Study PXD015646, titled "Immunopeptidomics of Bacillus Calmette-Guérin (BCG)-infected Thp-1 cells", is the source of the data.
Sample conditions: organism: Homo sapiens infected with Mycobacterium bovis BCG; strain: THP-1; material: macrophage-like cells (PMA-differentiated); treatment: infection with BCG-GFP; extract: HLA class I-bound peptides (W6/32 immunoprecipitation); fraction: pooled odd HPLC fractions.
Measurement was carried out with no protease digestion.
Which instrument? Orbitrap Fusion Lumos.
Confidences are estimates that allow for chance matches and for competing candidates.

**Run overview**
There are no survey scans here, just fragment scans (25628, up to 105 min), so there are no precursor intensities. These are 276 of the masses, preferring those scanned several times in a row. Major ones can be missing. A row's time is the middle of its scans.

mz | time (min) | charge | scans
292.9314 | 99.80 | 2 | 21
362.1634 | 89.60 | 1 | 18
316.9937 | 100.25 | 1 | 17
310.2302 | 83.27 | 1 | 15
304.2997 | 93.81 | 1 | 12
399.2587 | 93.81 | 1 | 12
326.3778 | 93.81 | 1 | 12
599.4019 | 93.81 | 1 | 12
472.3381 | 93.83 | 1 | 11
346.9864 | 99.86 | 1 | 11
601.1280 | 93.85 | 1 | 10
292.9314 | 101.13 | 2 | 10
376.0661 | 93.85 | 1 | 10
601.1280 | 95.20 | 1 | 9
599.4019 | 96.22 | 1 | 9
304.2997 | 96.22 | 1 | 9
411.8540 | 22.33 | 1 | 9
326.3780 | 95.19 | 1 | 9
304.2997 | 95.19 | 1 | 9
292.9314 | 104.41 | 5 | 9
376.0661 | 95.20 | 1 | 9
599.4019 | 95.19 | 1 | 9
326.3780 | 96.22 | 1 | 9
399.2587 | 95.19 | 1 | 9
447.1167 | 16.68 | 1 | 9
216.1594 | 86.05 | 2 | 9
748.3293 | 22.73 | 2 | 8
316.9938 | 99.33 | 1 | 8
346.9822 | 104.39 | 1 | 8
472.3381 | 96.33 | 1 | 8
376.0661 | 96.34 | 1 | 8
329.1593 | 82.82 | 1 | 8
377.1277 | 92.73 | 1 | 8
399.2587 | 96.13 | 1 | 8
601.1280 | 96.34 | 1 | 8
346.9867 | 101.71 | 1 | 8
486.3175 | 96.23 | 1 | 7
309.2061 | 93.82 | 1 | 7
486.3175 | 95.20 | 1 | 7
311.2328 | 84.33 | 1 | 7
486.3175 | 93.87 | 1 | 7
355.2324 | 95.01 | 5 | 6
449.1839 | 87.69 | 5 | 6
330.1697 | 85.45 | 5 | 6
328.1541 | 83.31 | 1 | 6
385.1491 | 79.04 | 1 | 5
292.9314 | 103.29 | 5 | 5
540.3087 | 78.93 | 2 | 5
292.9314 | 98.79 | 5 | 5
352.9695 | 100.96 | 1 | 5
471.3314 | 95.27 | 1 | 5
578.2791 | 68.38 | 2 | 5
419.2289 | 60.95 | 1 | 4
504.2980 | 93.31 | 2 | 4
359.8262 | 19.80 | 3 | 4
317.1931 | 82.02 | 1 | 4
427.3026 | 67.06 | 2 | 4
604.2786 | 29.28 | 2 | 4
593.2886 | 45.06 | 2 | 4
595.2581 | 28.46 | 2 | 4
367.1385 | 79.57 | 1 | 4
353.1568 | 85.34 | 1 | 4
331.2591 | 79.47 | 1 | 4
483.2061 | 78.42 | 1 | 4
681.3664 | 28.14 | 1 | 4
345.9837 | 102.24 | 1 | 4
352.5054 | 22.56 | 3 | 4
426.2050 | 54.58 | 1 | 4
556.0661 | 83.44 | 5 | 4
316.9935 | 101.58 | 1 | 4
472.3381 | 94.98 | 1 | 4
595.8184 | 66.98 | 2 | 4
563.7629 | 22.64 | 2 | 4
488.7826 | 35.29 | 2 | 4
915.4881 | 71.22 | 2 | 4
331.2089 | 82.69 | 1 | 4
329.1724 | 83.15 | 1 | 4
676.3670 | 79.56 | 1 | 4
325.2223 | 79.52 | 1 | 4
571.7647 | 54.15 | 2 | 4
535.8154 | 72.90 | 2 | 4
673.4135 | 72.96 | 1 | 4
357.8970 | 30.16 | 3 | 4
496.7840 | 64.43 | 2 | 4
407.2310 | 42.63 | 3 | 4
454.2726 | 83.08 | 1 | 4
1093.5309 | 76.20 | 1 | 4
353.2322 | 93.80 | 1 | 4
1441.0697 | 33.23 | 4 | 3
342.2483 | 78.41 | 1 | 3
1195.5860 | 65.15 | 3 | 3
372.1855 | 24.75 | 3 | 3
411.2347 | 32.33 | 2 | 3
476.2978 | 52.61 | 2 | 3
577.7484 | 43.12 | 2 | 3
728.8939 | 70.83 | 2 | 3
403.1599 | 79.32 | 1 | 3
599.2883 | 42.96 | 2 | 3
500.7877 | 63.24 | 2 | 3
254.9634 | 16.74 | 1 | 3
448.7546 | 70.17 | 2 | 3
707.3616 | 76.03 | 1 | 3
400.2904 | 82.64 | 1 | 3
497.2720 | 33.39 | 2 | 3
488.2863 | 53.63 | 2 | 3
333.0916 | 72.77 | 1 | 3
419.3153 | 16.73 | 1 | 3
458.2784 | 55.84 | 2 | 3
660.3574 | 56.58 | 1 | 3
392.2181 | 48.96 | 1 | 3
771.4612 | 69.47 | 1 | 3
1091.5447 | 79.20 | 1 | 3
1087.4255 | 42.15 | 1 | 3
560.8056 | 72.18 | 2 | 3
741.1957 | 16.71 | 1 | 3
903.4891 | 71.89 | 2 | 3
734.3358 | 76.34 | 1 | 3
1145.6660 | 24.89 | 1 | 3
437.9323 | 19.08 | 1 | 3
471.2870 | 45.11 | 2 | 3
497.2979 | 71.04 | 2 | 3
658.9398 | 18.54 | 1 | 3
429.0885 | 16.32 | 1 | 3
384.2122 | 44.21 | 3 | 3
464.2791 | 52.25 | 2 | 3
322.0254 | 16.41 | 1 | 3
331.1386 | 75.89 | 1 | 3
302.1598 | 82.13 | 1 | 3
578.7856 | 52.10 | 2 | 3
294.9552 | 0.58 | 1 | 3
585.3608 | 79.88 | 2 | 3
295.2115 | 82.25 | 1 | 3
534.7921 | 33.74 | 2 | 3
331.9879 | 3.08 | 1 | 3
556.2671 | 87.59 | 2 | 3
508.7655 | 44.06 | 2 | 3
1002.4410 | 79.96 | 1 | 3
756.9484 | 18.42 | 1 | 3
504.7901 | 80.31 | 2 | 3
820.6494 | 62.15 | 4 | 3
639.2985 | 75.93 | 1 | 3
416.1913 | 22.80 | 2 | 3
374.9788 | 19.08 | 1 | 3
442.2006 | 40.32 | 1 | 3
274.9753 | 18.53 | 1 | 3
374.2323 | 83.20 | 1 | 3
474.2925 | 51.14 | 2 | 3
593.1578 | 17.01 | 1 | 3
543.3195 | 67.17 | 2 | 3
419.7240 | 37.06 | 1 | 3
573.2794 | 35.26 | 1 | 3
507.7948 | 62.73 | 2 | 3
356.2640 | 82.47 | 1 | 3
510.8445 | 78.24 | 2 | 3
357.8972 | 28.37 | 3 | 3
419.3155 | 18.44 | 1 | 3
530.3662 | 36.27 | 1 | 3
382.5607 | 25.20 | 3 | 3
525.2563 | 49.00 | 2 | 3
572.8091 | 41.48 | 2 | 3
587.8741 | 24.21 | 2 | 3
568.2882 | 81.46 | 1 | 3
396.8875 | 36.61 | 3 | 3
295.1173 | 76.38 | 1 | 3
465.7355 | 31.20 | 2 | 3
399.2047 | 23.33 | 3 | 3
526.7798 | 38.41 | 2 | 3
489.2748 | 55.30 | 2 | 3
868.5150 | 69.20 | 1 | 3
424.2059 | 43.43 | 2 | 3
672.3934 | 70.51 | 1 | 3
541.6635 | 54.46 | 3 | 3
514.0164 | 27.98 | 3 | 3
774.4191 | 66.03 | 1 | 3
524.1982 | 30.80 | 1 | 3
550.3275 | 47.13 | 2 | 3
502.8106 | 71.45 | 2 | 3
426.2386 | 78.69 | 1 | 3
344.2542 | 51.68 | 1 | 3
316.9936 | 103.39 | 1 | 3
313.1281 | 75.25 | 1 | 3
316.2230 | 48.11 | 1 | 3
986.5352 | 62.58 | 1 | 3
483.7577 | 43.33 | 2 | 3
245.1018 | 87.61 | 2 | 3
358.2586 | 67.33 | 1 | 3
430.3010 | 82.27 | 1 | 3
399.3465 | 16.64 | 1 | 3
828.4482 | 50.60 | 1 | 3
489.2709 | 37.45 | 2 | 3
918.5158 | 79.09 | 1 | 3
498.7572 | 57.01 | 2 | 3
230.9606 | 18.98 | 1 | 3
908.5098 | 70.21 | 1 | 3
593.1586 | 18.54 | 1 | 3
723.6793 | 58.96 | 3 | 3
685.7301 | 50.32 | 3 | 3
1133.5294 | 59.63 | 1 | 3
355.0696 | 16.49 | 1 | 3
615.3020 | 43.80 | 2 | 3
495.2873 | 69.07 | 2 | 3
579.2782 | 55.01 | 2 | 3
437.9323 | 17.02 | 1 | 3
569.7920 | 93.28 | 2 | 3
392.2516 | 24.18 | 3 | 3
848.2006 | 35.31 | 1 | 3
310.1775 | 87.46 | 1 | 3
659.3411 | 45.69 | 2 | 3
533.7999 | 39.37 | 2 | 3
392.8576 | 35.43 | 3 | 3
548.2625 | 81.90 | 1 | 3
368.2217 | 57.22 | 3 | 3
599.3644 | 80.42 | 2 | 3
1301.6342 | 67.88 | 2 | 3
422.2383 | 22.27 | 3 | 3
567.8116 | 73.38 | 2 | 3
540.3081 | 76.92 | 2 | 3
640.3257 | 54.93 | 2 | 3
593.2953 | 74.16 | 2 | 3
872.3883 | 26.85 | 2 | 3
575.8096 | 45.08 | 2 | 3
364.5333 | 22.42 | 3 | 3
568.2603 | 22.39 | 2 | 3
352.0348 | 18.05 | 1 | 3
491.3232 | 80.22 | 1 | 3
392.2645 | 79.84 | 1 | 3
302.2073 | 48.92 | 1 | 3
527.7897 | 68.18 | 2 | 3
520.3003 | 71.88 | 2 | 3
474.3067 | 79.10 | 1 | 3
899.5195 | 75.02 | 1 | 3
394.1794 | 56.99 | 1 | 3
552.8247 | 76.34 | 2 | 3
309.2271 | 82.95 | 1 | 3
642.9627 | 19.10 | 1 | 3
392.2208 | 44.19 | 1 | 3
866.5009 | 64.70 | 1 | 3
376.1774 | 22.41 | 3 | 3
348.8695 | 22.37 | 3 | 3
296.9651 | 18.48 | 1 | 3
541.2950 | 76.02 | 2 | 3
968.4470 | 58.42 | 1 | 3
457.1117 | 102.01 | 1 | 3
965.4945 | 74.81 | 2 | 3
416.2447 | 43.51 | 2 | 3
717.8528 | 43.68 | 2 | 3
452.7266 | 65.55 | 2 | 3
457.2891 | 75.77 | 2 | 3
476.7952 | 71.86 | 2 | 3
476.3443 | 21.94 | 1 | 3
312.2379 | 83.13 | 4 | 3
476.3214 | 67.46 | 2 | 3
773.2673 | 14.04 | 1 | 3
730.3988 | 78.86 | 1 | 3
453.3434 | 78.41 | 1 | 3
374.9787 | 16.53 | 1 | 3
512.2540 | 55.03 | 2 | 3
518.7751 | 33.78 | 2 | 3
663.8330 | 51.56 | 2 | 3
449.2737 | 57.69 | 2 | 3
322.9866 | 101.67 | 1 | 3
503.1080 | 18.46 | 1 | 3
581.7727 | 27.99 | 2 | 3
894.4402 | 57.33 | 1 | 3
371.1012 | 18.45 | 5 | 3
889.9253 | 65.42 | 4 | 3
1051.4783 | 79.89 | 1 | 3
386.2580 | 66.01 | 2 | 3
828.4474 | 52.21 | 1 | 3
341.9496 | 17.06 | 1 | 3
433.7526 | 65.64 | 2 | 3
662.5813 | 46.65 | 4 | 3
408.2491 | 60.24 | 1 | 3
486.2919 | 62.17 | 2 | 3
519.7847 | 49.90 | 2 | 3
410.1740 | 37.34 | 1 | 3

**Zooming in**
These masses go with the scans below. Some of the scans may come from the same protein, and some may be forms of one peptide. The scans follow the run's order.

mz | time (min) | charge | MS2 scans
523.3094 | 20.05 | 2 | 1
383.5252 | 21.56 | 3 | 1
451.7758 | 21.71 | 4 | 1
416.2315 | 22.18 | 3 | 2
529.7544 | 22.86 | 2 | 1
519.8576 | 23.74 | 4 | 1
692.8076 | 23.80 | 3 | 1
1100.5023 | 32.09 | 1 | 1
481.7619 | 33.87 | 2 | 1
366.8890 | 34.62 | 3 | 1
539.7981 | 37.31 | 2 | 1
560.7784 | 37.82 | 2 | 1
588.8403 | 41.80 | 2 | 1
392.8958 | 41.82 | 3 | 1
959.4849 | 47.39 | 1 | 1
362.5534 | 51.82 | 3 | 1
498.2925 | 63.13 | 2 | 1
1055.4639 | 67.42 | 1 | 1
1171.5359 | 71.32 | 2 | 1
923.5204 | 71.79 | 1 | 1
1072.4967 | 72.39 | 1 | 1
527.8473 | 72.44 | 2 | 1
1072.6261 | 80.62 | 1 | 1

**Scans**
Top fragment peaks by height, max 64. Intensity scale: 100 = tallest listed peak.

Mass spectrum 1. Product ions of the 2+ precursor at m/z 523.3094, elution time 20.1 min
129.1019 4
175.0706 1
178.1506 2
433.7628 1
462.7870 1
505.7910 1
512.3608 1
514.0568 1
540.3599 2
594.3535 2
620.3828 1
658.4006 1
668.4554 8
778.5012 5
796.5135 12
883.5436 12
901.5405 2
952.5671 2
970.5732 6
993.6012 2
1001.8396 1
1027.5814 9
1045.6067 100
Peptide call: KRLAAKQSSG, good
From: Small ribosomal subunit protein eS4, X isoform (RPS4X, P62701, Homo sapiens) (or a close relative)
Interpreted peaks:
433.7628	b8-NH3++
540.3599	b5
668.4554	b6
778.5012	b7-H2O
796.5135	b7
883.5436	b8
952.5671	b9-H2O
970.5732	b9
1045.6067	parent

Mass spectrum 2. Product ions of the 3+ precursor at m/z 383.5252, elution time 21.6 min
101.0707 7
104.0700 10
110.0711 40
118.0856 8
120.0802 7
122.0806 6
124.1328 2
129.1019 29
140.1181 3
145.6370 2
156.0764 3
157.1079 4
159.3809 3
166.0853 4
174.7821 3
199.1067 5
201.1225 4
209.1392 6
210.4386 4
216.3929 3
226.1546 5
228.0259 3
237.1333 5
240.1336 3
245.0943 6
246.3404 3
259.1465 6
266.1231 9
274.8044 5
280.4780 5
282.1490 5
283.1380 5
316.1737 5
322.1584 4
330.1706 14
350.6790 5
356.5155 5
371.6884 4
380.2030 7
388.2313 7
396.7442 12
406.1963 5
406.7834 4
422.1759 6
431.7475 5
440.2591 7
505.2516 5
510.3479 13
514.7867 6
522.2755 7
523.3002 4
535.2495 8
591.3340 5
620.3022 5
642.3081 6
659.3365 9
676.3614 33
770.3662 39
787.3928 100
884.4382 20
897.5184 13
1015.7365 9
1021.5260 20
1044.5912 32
Peptide call: KQQHHQPM(+15.99)V, firm
From: Protein unc-13 homolog D (UNC13D, Q70J99, Homo sapiens)
Interpreted peaks:
101.0707	immonium Q
110.0711	immonium H
118.0856	y1
120.0802	b2-H2O++
201.1225	y2-CH4SO
240.1336	b2-NH3
245.0943	internal PM(+15.99)
266.1231	internal QH
330.1706	b5++
505.2516	b4-NH3
522.2755	b4
642.3081	b5-NH3
659.3365	b5
770.3662	b6-NH3
787.3928	b6
884.4382	b7

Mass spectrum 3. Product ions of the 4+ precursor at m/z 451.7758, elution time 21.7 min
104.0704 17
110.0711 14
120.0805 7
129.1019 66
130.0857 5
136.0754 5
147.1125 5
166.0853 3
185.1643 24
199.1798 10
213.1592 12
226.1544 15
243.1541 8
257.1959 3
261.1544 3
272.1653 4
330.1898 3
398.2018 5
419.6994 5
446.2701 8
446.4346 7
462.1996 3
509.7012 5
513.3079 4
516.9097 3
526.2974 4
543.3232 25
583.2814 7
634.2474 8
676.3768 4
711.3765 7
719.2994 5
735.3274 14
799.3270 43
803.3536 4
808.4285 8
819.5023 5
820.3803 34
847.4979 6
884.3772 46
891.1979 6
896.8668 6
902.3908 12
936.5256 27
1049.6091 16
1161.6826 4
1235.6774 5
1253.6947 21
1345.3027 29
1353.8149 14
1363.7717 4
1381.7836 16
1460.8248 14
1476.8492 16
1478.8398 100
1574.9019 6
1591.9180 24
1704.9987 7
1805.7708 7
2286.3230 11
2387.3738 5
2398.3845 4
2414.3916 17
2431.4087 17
Peptide call: VLLPKKTESHKPGKNK, firm
From: Histone H2A type 2-B (H2AC21, Q8IUE6, Homo sapiens)
Interpreted peaks:
110.0711	immonium H
129.1019	y1-H2O
130.0857	y1-NH3
147.1125	y1
185.1643	a2
213.1592	b2
261.1544	y2
272.1653	y5++
446.2701	y4
526.2974	y5-NH3
543.3232	y5
1235.6774	y11-H2O
1253.6947	y11
1363.7717	y12-H2O
1381.7836	y12
1460.8248	y13-H2O
1478.8398	y13
1574.9019	y14-NH3
1591.9180	y14
1704.9987	y15

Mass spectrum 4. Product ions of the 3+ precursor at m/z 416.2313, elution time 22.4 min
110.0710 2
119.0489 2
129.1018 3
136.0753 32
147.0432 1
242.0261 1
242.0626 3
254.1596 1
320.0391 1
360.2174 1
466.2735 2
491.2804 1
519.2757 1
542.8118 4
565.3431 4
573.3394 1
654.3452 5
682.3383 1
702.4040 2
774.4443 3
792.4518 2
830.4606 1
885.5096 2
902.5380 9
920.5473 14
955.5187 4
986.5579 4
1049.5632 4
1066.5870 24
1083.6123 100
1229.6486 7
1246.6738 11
Peptide call: YPRQHVRKY, firm
From: Hyccin (HYCC1, Q9BYI3, Homo sapiens)
Interpreted peaks:
110.0710	immonium H
136.0753	immonium Y
254.1596	internal PR
466.2735	y3
519.2757	internal PRQH
565.3431	y4
654.3452	a5
682.3383	b5
702.4040	y5
774.4443	internal PRQHVR
830.4606	y6
986.5579	y7
1066.5870	y8-NH3
1083.6123	y8
1246.6738	parent

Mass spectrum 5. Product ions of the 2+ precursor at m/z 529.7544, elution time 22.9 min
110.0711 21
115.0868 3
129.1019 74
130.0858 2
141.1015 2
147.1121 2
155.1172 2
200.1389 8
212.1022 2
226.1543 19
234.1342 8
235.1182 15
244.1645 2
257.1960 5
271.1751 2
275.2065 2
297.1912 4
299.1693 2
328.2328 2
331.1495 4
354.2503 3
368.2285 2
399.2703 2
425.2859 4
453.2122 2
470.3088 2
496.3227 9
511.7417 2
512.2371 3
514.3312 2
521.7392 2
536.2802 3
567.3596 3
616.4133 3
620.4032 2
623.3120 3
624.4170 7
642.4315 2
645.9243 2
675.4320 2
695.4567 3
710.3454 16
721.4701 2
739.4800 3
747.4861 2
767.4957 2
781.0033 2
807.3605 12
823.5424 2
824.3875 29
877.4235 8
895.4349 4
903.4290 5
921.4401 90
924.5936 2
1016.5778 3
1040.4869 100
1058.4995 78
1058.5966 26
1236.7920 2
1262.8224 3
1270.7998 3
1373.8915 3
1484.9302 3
Peptide call: HPNSSPRTY, firm
From: AT-rich interactive domain-containing protein 4A (ARID4A, P29374, Homo sapiens)
Interpreted peaks:
110.0711	immonium H
235.1182	b2
331.1495	b3-H2O
536.2802	y4
623.3120	y5
710.3454	y6
807.3605	y7-NH3
824.3875	y7
877.4235	b8
903.4290	y8-H2O
921.4401	y8
1058.4995	parent

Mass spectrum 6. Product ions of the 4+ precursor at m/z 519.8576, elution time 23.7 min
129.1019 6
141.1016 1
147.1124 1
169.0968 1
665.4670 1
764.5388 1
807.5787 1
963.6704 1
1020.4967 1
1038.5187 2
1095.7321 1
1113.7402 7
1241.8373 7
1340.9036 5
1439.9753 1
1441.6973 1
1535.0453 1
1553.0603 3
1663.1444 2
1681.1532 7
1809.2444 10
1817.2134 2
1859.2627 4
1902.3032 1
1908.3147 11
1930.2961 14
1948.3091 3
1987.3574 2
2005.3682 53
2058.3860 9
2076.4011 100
Peptide call: APVKKLVVKGGKKKKQVLK, firm
From: Large ribosomal subunit protein eL22 (RPL22, P35268, Homo sapiens)
Interpreted peaks:
129.1019	y1-H2O
141.1016	a2
147.1124	y1
169.0968	b2
665.4670	internal PVKKLV
963.6704	b9
1113.7402	y10
1241.8373	y11
1340.9036	y12
1439.9753	y13
1553.0603	y14
1681.1532	y15
1809.2444	y16
1817.2134	b17
1902.3032	a18
1908.3147	y17
1930.2961	b18
2005.3682	y18
2076.4011	parent

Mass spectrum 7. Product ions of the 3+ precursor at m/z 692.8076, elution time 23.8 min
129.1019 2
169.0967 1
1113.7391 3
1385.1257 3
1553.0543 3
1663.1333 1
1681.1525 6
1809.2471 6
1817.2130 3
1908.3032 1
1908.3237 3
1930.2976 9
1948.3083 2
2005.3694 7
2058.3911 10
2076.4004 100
Same neutral mass as scan 6, in a different charge state and at about the same time. Shared peaks include scan 6's b17, b18, y10, y14, y15, y16, y17 and y18.
Peptide call: APVKKLVVKGGKKKKQVLK, good
From: Large ribosomal subunit protein eL22 (RPL22, P35268, Homo sapiens)
Interpreted peaks:
129.1019	y1-H2O
169.0967	b2
1113.7391	y10
1553.0543	y14
1681.1525	y15
1809.2471	y16
1817.2130	b17
1908.3237	y17
1930.2976	b18
2005.3694	y18
2076.4004	parent

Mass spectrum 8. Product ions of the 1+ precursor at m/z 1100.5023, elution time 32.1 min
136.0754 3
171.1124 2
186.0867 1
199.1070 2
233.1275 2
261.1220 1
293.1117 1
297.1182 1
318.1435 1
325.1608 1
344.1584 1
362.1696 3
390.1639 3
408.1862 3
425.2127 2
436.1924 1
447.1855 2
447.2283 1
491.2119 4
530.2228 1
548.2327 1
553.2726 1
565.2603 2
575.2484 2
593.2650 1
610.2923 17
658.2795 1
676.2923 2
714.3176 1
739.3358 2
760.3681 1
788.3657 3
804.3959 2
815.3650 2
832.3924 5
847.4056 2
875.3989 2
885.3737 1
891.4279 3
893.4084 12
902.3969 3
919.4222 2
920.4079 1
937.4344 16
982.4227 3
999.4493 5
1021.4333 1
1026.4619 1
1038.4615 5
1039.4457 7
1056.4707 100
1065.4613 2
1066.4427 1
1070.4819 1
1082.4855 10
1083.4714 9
Peptide call: TPYEGQRSY, firm
From: Regulator of nonsense transcripts 1 (UPF1, Q92900, Homo sapiens)
Interpreted peaks:
136.0754	immonium Y
171.1124	a2
199.1070	b2
362.1696	b3
390.1639	internal PYE
425.2127	y3
447.1855	internal PYEG
491.2119	b4
530.2228	b5-H2O
548.2327	b5
553.2726	y4
593.2650	y5-NH3
610.2923	y5
658.2795	b6-H2O
676.2923	b6
739.3358	y6
804.3959	a7
815.3650	b7-NH3
832.3924	b7
885.3737	y7-NH3
891.4279	a8
902.3969	y7
919.4222	b8
982.4227	y8-NH3
999.4493	y8
1082.4855	parent-H2O
1083.4714	parent-NH3

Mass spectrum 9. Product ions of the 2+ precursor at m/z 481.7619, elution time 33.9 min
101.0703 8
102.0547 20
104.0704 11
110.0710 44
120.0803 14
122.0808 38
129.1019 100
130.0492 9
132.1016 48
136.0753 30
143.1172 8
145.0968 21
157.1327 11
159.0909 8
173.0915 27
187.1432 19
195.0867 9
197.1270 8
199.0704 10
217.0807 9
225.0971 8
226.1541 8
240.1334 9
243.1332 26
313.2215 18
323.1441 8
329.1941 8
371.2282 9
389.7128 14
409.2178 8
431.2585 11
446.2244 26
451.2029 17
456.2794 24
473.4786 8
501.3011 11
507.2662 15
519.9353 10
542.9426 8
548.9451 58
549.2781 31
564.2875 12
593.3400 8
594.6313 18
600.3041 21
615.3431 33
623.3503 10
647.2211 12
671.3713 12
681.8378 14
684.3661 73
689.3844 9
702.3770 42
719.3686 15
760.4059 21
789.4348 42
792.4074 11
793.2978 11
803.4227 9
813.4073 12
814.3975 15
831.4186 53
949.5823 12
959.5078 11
Peptide call: KAISTNSEL, firm
From: Collectin-12 (COLEC12, Q5KU26, Homo sapiens)
Interpreted peaks:
102.0547	immonium E
132.1016	y1
243.1332	y2-H2O
313.2215	b3
501.3011	b5
615.3431	b6
684.3661	b7-H2O
702.3770	b7
803.4227	a8
813.4073	b8-H2O
814.3975	b8-NH3
831.4186	b8

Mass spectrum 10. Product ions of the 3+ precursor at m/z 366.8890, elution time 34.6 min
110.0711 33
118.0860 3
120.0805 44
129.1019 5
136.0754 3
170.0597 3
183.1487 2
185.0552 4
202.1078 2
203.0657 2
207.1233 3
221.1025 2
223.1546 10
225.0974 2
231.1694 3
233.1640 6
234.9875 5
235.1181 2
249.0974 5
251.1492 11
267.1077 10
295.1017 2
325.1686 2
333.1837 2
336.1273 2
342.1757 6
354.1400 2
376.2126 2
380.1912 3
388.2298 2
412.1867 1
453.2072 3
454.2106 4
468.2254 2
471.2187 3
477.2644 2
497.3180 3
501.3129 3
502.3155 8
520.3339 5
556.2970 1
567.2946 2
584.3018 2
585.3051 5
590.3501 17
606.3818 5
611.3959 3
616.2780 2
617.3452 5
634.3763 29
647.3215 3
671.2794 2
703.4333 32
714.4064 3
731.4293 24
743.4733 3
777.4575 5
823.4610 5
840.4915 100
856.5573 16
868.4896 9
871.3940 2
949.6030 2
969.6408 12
Peptide call: HLLRNPHLV, firm
From: CASP8 and FADD-like apoptosis regulator (CFLAR, O15519, Homo sapiens)
Interpreted peaks:
110.0711	immonium H
118.0860	y1
223.1546	a2
231.1694	y2
251.1492	b2
497.3180	internal LLRN
520.3339	b4
606.3818	a5
617.3452	b5-NH3
634.3763	b5
703.4333	a6
714.4064	b6-NH3
731.4293	b6
840.4915	a7
868.4896	b7

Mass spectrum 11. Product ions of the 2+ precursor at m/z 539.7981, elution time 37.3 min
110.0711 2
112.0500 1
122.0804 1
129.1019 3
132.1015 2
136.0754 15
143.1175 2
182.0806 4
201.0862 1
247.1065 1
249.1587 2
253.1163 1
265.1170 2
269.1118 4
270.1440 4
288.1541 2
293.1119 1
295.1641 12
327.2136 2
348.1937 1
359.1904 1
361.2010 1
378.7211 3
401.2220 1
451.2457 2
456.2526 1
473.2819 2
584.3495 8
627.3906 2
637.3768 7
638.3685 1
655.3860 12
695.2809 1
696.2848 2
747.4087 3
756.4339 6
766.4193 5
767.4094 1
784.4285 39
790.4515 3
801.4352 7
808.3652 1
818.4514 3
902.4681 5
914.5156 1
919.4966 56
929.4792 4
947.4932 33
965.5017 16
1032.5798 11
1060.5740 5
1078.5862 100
Peptide call: GLREKAEYL, firm
From: CCR4-NOT transcription complex subunit 1 (CNOT1, A5YKK6, Homo sapiens)
Interpreted peaks:
132.1015	y1
136.0754	immonium Y
143.1175	a2
295.1641	y2
327.2136	b3
456.2526	b4
584.3495	b5
627.3906	a6
637.3768	b6-H2O
655.3860	b6
756.4339	a7
766.4193	b7-H2O
767.4094	b7-NH3
784.4285	b7
919.4966	a8
929.4792	b8-H2O
947.4932	b8
1078.5862	parent

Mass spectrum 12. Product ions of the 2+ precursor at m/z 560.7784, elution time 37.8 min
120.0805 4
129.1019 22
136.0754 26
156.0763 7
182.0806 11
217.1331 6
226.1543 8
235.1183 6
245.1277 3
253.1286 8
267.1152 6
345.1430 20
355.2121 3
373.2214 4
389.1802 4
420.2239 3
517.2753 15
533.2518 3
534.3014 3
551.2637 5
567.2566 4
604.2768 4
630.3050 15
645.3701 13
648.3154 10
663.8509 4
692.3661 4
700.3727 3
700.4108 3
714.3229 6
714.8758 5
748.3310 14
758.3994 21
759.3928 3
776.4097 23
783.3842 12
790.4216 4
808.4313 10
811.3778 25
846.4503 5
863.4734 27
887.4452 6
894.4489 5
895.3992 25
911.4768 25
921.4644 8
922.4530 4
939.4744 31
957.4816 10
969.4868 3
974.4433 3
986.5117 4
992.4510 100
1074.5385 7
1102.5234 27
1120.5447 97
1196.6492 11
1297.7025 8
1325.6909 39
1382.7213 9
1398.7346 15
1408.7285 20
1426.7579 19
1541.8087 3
Peptide call: KPFGSKMYY, firm
From: CCR4-NOT transcription complex subunit 1 (CNOT1, A5YKK6, Homo sapiens)
Interpreted peaks:
120.0805	immonium F
136.0754	immonium Y
182.0806	y1
226.1543	b2
345.1430	y2
355.2121	b3-H2O
373.2214	b3
389.1802	internal PFGS
420.2239	internal FGSK
517.2753	b5
604.2768	y4
645.3701	b6
648.3154	internal PFGSKM
748.3310	y6
758.3994	b7-H2O
776.4097	b7
895.3992	y7
911.4768	a8
921.4644	b8-H2O
922.4530	b8-NH3
939.4744	b8
974.4433	y8-H2O
992.4510	y8
1120.5447	parent

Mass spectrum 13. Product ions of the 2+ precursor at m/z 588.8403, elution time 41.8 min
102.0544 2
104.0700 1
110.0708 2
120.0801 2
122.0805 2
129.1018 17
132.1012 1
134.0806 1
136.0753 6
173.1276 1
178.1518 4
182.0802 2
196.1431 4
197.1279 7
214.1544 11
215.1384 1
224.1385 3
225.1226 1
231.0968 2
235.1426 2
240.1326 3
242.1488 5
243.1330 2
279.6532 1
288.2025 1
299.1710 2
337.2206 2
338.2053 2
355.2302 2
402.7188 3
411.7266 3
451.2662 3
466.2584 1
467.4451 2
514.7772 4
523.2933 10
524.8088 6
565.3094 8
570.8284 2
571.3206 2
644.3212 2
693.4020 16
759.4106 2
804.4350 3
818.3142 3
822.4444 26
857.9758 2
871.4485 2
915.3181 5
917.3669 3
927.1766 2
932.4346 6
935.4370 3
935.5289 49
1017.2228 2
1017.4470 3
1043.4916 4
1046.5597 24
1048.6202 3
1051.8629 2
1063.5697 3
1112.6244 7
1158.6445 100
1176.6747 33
Peptide call: QLLEKNYRI, firm
From: Dimethyladenosine transferase (DIMT1, Q9UNQ2, Homo sapiens)
Interpreted peaks:
102.0544	immonium E
132.1012	y1
136.0753	immonium Y
214.1544	a2
224.1385	b2-H2O
225.1226	b2-NH3
242.1488	b2
288.2025	y2
337.2206	b3-H2O
338.2053	b3-NH3
355.2302	b3
402.7188	y6-H2O++
411.7266	y6++
451.2662	y3
466.2584	b4-H2O
514.7772	b8-NH3++
523.2933	b8++
524.8088	y8++
565.3094	y4
693.4020	y5
804.4350	y6-H2O
822.4444	y6
935.5289	y7
1048.6202	y8
1176.6747	parent

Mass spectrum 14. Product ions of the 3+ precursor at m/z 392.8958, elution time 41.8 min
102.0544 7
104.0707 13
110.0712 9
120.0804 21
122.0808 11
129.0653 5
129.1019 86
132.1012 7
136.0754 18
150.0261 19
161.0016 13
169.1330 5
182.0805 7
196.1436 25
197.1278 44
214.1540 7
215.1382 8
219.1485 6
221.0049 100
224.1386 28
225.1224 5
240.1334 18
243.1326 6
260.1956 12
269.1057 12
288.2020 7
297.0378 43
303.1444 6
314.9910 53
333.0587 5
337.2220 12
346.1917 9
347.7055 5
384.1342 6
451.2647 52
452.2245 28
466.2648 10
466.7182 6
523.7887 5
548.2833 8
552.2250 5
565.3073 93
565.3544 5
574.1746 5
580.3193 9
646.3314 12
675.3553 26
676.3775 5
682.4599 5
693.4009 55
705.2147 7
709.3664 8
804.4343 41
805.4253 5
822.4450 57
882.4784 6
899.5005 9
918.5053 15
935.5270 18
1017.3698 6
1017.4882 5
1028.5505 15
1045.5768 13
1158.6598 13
Same neutral mass as scan 13, in a different charge state and at about the same time. The peaks in common include that scan's y1, y2, y3, y4, y5, y6 and y7.
Peptide call: QLLEKNYRI, firm
From: Dimethyladenosine transferase (DIMT1, Q9UNQ2, Homo sapiens)
Interpreted peaks:
102.0544	immonium E
132.1012	y1
136.0754	immonium Y
214.1540	a2
224.1386	b2-H2O
225.1224	b2-NH3
288.2020	y2
337.2220	b3-H2O
451.2647	y3
466.2648	b4-H2O
548.2833	y4-NH3
565.3073	y4
676.3775	y5-NH3
693.4009	y5
804.4343	y6-H2O
805.4253	y6-NH3
822.4450	y6
918.5053	y7-NH3
935.5270	y7
1028.5505	b8-NH3
1045.5768	b8

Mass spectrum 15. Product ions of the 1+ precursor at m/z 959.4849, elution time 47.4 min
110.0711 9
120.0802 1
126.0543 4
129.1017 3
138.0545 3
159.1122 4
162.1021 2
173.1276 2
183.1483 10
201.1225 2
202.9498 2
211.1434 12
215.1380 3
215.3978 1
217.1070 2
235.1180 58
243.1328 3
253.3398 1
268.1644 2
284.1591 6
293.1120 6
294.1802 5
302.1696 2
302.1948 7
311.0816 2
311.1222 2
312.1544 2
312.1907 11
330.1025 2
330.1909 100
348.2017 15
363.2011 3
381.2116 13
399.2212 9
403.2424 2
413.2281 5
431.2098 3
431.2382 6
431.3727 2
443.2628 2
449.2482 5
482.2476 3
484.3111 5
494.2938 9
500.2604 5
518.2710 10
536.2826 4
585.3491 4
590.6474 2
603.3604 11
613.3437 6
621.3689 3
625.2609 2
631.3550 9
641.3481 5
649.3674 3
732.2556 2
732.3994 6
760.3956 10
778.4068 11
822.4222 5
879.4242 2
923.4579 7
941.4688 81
Peptide call: HPITSIEY, firm
From: Protein unc-13 homolog D (UNC13D, Q70J99, Homo sapiens)
Interpreted peaks:
110.0711	immonium H
173.1276	internal SI-CO
183.1483	internal PI-CO
201.1225	internal SI
211.1434	internal PI
215.1380	internal IT
235.1180	b2
243.1328	internal IE
284.1591	internal ITS-H2O
293.1120	y2-H2O
294.1802	internal PIT-H2O
302.1696	internal ITS
311.1222	y2
312.1907	internal PIT
348.2017	b3
399.2212	internal PITS
431.2098	internal TSIE
431.2382	b4-H2O
449.2482	b4
518.2710	b5-H2O
536.2826	b5
621.3689	a6
631.3550	b6-H2O
641.3481	internal PITSIE
649.3674	b6
760.3956	b7-H2O
778.4068	b7
822.4222	y7
941.4688	parent-H2O

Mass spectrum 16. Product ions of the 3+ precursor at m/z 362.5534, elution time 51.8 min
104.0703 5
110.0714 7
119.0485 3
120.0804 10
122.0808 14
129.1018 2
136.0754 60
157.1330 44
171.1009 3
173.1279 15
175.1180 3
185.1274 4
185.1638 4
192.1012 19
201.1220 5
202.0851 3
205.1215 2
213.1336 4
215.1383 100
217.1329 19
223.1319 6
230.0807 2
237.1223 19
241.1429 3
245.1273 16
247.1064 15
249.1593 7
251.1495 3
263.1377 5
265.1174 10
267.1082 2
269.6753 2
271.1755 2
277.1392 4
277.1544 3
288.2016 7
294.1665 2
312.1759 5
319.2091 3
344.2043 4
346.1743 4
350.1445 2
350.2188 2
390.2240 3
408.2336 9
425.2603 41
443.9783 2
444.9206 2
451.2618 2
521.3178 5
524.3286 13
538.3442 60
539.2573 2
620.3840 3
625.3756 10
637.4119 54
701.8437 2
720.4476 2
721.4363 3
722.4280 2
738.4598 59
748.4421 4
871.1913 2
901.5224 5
Peptide call: ALYTVLHRL, firm
From: Protein unc-13 homolog D (UNC13D, Q70J99, Homo sapiens)
Interpreted peaks:
110.0714	immonium H
136.0754	immonium Y
157.1330	a2
173.1279	internal TV-CO
185.1274	b2
201.1220	internal TV
213.1336	y3++
237.1223	internal YT-CO
247.1064	internal YT-H2O
249.1593	internal LY-CO
251.1495	internal LH
265.1174	internal YT
269.6753	y4++
271.1755	y2-NH3
277.1544	internal LY
288.2016	y2
294.1665	internal HR
319.2091	y5++
350.2188	internal VLH
408.2336	y3-NH3
425.2603	y3
451.2618	y7++
521.3178	y4-NH3
538.3442	y4
620.3840	y5-NH3
637.4119	y5
720.4476	y6-H2O
721.4363	y6-NH3
738.4598	y6
901.5224	y7

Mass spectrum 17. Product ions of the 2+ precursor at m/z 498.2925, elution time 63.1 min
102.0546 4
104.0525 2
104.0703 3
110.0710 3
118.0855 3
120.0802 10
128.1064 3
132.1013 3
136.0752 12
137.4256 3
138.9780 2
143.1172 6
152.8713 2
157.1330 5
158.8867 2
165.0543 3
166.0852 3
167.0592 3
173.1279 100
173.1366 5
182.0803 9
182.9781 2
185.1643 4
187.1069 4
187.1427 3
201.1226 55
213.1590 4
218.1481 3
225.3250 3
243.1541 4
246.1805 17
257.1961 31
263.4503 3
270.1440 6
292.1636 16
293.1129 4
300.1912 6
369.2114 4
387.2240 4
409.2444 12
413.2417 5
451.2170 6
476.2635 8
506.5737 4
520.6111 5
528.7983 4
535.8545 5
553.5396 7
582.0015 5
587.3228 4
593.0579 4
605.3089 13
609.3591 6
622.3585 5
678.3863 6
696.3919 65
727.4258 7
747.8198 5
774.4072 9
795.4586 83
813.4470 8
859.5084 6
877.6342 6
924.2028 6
Peptide call: SLVSSLYKV, firm
From: Hyccin (HYCC1, Q9BYI3, Homo sapiens)
Interpreted peaks:
118.0855	y1
136.0752	immonium Y
173.1279	a2
185.1643	internal LV-CO
187.1069	internal VS
201.1226	b2
213.1590	internal LV
246.1805	y2
292.1636	internal YK
300.1912	b3
369.2114	b4-H2O
387.2240	b4
409.2444	y3
451.2170	internal SSLY
609.3591	y5
678.3863	y6-H2O
696.3919	y6
795.4586	y7

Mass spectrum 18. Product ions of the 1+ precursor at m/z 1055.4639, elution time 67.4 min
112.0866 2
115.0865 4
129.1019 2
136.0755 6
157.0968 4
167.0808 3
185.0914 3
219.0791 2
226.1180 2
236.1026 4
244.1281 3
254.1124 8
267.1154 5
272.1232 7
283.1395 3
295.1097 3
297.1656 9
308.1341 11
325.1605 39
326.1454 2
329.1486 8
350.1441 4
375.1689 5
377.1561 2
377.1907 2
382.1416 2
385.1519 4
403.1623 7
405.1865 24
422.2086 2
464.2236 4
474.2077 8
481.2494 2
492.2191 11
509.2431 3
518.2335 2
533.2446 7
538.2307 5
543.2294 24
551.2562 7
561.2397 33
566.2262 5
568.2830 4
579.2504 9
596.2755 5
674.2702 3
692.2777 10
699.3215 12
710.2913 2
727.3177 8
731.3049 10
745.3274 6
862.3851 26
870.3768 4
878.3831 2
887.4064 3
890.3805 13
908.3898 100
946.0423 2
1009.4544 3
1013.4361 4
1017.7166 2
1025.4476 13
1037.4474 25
Peptide call: (-17.03)-QGRPSSMYF, firm
From: Regulator of nonsense transcripts 1 (UPF1, Q92900, Homo sapiens)
Interpreted peaks:
112.0866	immonium R-NH3
136.0755	immonium Y
254.1124	internal PSS-H2O
272.1232	internal PSS
297.1656	a3
325.1605	b3
329.1486	y2
382.1416	internal SMY
403.1623	internal PSSM
405.1865	b4-NH3
422.2086	b4
481.2494	a5
492.2191	b5-NH3
509.2431	b5
566.2262	internal PSSMY
568.2830	a6
579.2504	b6-NH3
596.2755	b6
699.3215	a7
710.2913	b7-NH3
727.3177	b7
731.3049	y6
862.3851	a8
870.3768	y7-NH3
887.4064	y7
890.3805	b8
1037.4474	parent-H2O

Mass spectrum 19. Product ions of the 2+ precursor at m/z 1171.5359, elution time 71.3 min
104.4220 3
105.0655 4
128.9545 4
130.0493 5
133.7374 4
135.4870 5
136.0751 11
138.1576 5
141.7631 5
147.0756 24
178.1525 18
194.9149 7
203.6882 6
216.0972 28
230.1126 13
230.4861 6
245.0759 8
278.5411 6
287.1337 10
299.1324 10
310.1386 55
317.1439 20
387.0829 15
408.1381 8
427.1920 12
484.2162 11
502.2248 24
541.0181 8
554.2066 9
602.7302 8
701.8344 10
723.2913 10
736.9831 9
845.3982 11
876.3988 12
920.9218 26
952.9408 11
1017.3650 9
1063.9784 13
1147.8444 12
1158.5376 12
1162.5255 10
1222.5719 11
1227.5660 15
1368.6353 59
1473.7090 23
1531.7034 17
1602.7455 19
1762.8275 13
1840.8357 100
Peptide call: SQTQGPPDYPRFVESVDEYQ, firm
From: Large ribosomal subunit protein mL49 (MRPL49, Q13405, Homo sapiens)
Interpreted peaks:
130.0493	y1-NH3
136.0751	immonium Y
147.0756	y1
216.0972	b2
230.1126	internal QT
245.0759	internal DE
287.1337	internal TQG
299.1324	b3-H2O
310.1386	y2
317.1439	b3
408.1381	internal DEY
427.1920	b4-H2O
484.2162	b5-H2O
502.2248	b5
554.2066	y4
845.3982	b15++
920.9218	y15++
1063.9784	y18++
1162.5255	parent-H2O++
1227.5660	b11
1368.6353	y11
1473.7090	b13
1531.7034	y12
1602.7455	b14
1840.8357	y15

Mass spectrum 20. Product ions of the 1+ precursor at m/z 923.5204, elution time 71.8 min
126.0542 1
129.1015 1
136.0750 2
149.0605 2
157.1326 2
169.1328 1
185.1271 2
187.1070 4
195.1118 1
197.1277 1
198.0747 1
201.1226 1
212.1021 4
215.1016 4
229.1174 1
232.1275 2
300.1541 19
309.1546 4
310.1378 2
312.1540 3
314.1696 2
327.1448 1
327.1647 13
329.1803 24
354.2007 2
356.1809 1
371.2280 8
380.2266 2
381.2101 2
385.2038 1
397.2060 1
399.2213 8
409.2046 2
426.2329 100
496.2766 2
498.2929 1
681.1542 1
Peptide call: AIDVVPPNV, firm
From: CASP8 and FADD-like apoptosis regulator (CFLAR, O15519, Homo sapiens)
Interpreted peaks:
157.1326	a2
169.1328	internal VP-CO
185.1271	b2
187.1070	internal DV-CO
195.1118	internal PP
197.1277	internal VP
201.1226	internal ID-CO
212.1021	internal PN
215.1016	internal DV
229.1174	internal ID
232.1275	y2
300.1541	b3
309.1546	internal PPN
314.1696	internal DVV
329.1803	y3
371.2280	a4
381.2101	b4-H2O
399.2213	b4
409.2046	y4-NH3
426.2329	y4
498.2929	b5

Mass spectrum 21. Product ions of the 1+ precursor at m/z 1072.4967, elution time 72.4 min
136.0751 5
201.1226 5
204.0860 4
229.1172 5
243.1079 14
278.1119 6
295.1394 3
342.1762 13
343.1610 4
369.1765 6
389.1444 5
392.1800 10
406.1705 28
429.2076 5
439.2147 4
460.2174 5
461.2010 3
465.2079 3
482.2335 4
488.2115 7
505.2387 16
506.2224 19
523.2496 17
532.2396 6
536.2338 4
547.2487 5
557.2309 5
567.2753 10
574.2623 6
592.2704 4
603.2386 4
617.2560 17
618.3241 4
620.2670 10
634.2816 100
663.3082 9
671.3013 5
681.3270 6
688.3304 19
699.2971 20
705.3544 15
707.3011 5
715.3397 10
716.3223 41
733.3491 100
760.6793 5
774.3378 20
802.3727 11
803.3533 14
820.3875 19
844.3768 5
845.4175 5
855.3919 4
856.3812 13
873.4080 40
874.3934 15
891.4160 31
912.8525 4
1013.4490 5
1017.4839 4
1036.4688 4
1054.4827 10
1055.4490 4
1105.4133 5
Peptide call: DIYNQVSAY, firm
From: WASH complex subunit 5 (WASHC5, Q12768, Homo sapiens)
Interpreted peaks:
136.0751	immonium Y
201.1226	a2
229.1172	b2
243.1079	internal NQ
278.1119	internal YN
342.1762	internal NQV
392.1800	b3
406.1705	internal YNQ
429.2076	internal NQVS
439.2147	y4
488.2115	b4-H2O
505.2387	internal YNQV
506.2224	b4
567.2753	y5
617.2560	b5-NH3
634.2816	b5
663.3082	y6-H2O
705.3544	a6
715.3397	b6-H2O
716.3223	b6-NH3
733.3491	b6
802.3727	b7-H2O
803.3533	b7-NH3
820.3875	b7
844.3768	y7
873.4080	b8-H2O
874.3934	b8-NH3
891.4160	b8
1054.4827	parent-H2O

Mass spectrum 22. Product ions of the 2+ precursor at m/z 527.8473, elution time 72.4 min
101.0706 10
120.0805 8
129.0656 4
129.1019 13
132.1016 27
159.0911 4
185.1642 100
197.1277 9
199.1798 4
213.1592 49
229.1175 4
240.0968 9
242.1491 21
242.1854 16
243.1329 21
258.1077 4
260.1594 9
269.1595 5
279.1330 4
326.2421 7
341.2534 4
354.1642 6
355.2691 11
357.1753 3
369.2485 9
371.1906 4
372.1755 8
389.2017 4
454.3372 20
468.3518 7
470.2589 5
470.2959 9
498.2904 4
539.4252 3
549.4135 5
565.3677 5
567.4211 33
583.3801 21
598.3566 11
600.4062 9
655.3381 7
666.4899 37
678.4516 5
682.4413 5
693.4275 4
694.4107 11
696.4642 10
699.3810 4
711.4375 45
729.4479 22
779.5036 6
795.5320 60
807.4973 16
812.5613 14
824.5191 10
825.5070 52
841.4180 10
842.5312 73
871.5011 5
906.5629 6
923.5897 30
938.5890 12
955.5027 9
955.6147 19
Peptide call: VLLKIVEQI, firm
From: Fermitin family homolog 3 (FERMT3, Q86UX7, Homo sapiens)
Interpreted peaks:
101.0706	immonium Q
132.1016	y1
185.1642	a2
213.1592	b2
229.1175	internal VE
240.0968	internal EQ-H2O
242.1491	y2-H2O
242.1854	internal LK
243.1329	y2-NH3
258.1077	internal EQ
260.1594	y2
326.2421	b3
341.2534	internal KIV
355.2691	internal LLK
357.1753	internal VEQ
371.1906	y3-H2O
372.1755	y3-NH3
389.2017	y3
454.3372	b4
468.3518	internal LLKI
470.2589	y4-H2O
470.2959	internal KIVE
539.4252	a5
549.4135	b5-H2O
567.4211	b5
666.4899	b6
711.4375	y6-H2O
729.4479	y6
795.5320	b7
824.5191	y7-H2O
825.5070	y7-NH3
842.5312	y7
906.5629	b8-NH3
923.5897	b8
938.5890	y8-NH3
955.6147	y8

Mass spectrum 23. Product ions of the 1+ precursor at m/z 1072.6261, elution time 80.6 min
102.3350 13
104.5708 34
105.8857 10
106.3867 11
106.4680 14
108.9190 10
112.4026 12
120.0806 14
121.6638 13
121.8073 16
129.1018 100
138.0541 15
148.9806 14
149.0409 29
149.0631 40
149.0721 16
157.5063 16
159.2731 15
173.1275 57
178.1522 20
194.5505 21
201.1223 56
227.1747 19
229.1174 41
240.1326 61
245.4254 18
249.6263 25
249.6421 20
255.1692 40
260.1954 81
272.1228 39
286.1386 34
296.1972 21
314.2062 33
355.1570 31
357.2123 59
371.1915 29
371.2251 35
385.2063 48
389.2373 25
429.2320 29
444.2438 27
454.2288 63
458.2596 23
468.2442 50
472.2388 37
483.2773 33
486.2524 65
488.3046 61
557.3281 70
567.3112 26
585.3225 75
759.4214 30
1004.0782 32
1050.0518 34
Peptide call: SLLDGVVEKL, firm
From: E3 ubiquitin-protein transferase MAEA (MAEA, Q7L5Y9, Homo sapiens)
Interpreted peaks:
173.1275	a2
201.1223	b2
260.1954	y2
272.1228	internal DGV
286.1386	internal LDG
314.2062	b3
357.2123	internal VEK
371.1915	internal DGVV
371.2251	y3-H2O
385.2063	internal LDGV
389.2373	y3
429.2320	b4
458.2596	a5
468.2442	b5-H2O
486.2524	b5
488.3046	y4
557.3281	a6
567.3112	b6-H2O
585.3225	b6
759.4214	y7

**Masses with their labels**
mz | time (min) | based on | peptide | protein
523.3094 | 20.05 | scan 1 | KRLAAKQSSG | RPS4X (or a close relative)
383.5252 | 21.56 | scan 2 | KQQHHQPM(+15.99)V | UNC13D
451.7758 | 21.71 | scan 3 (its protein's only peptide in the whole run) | VLLPKKTESHKPGKNK | H2AC21 (rests on one peptide)
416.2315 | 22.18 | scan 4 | YPRQHVRKY | HYCC1
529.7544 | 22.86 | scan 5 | HPNSSPRTY | ARID4A
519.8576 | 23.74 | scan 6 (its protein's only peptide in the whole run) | APVKKLVVKGGKKKKQVLK | RPL22 (rests on one peptide)
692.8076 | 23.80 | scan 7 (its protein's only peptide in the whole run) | APVKKLVVKGGKKKKQVLK | RPL22 (rests on one peptide)
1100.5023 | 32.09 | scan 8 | TPYEGQRSY | UPF1
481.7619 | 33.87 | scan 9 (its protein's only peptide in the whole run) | KAISTNSEL | COLEC12 (rests on one peptide)
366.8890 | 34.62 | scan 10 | HLLRNPHLV | CFLAR
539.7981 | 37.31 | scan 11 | GLREKAEYL | CNOT1
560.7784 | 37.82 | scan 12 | KPFGSKMYY | CNOT1
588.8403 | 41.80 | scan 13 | QLLEKNYRI | DIMT1
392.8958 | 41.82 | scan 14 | QLLEKNYRI | DIMT1
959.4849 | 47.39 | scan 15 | HPITSIEY | UNC13D
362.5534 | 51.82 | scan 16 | ALYTVLHRL | UNC13D
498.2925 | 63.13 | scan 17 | SLVSSLYKV | HYCC1
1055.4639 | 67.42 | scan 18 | (-17.03)-QGRPSSMYF | UPF1
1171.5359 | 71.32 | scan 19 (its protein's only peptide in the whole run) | SQTQGPPDYPRFVESVDEYQ | MRPL49 (rests on one peptide)
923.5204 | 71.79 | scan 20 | AIDVVPPNV | CFLAR
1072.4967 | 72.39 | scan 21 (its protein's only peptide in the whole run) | DIYNQVSAY | WASHC5 (rests on one peptide)
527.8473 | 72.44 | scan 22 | VLLKIVEQI | FERMT3
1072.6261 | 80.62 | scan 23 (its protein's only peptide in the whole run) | SLLDGVVEKL | MAEA (rests on one peptide)

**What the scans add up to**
- Scans 2, 15 and 16: 3 peptides of Protein unc-13 homolog D (UNC13D, Q70J99, Homo sapiens). These scans cover residues 59-67, 373-380 and 473-481 of its 1090 residues.
- Scans 4 and 17: 2 peptides of Hyccin (HYCC1, Q9BYI3, Homo sapiens). These scans cover residues 36-44 and 215-223 of its 521 residues.
- Scans 8 and 18: 2 peptides of Regulator of nonsense transcripts 1 (UPF1, Q92900, Homo sapiens). These scans cover residues 805-813 and 963-971 of its 1129 residues.
- Scans 10 and 20: 2 peptides of CASP8 and FADD-like apoptosis regulator (CFLAR, O15519, Homo sapiens). These scans cover residues 29-37 and 82-90 of its 480 residues.
- Scans 11 and 12: 2 peptides of CCR4-NOT transcription complex subunit 1 (CNOT1, A5YKK6, Homo sapiens). These scans cover residues 944-952 and 1847-1855 of its 2376 residues.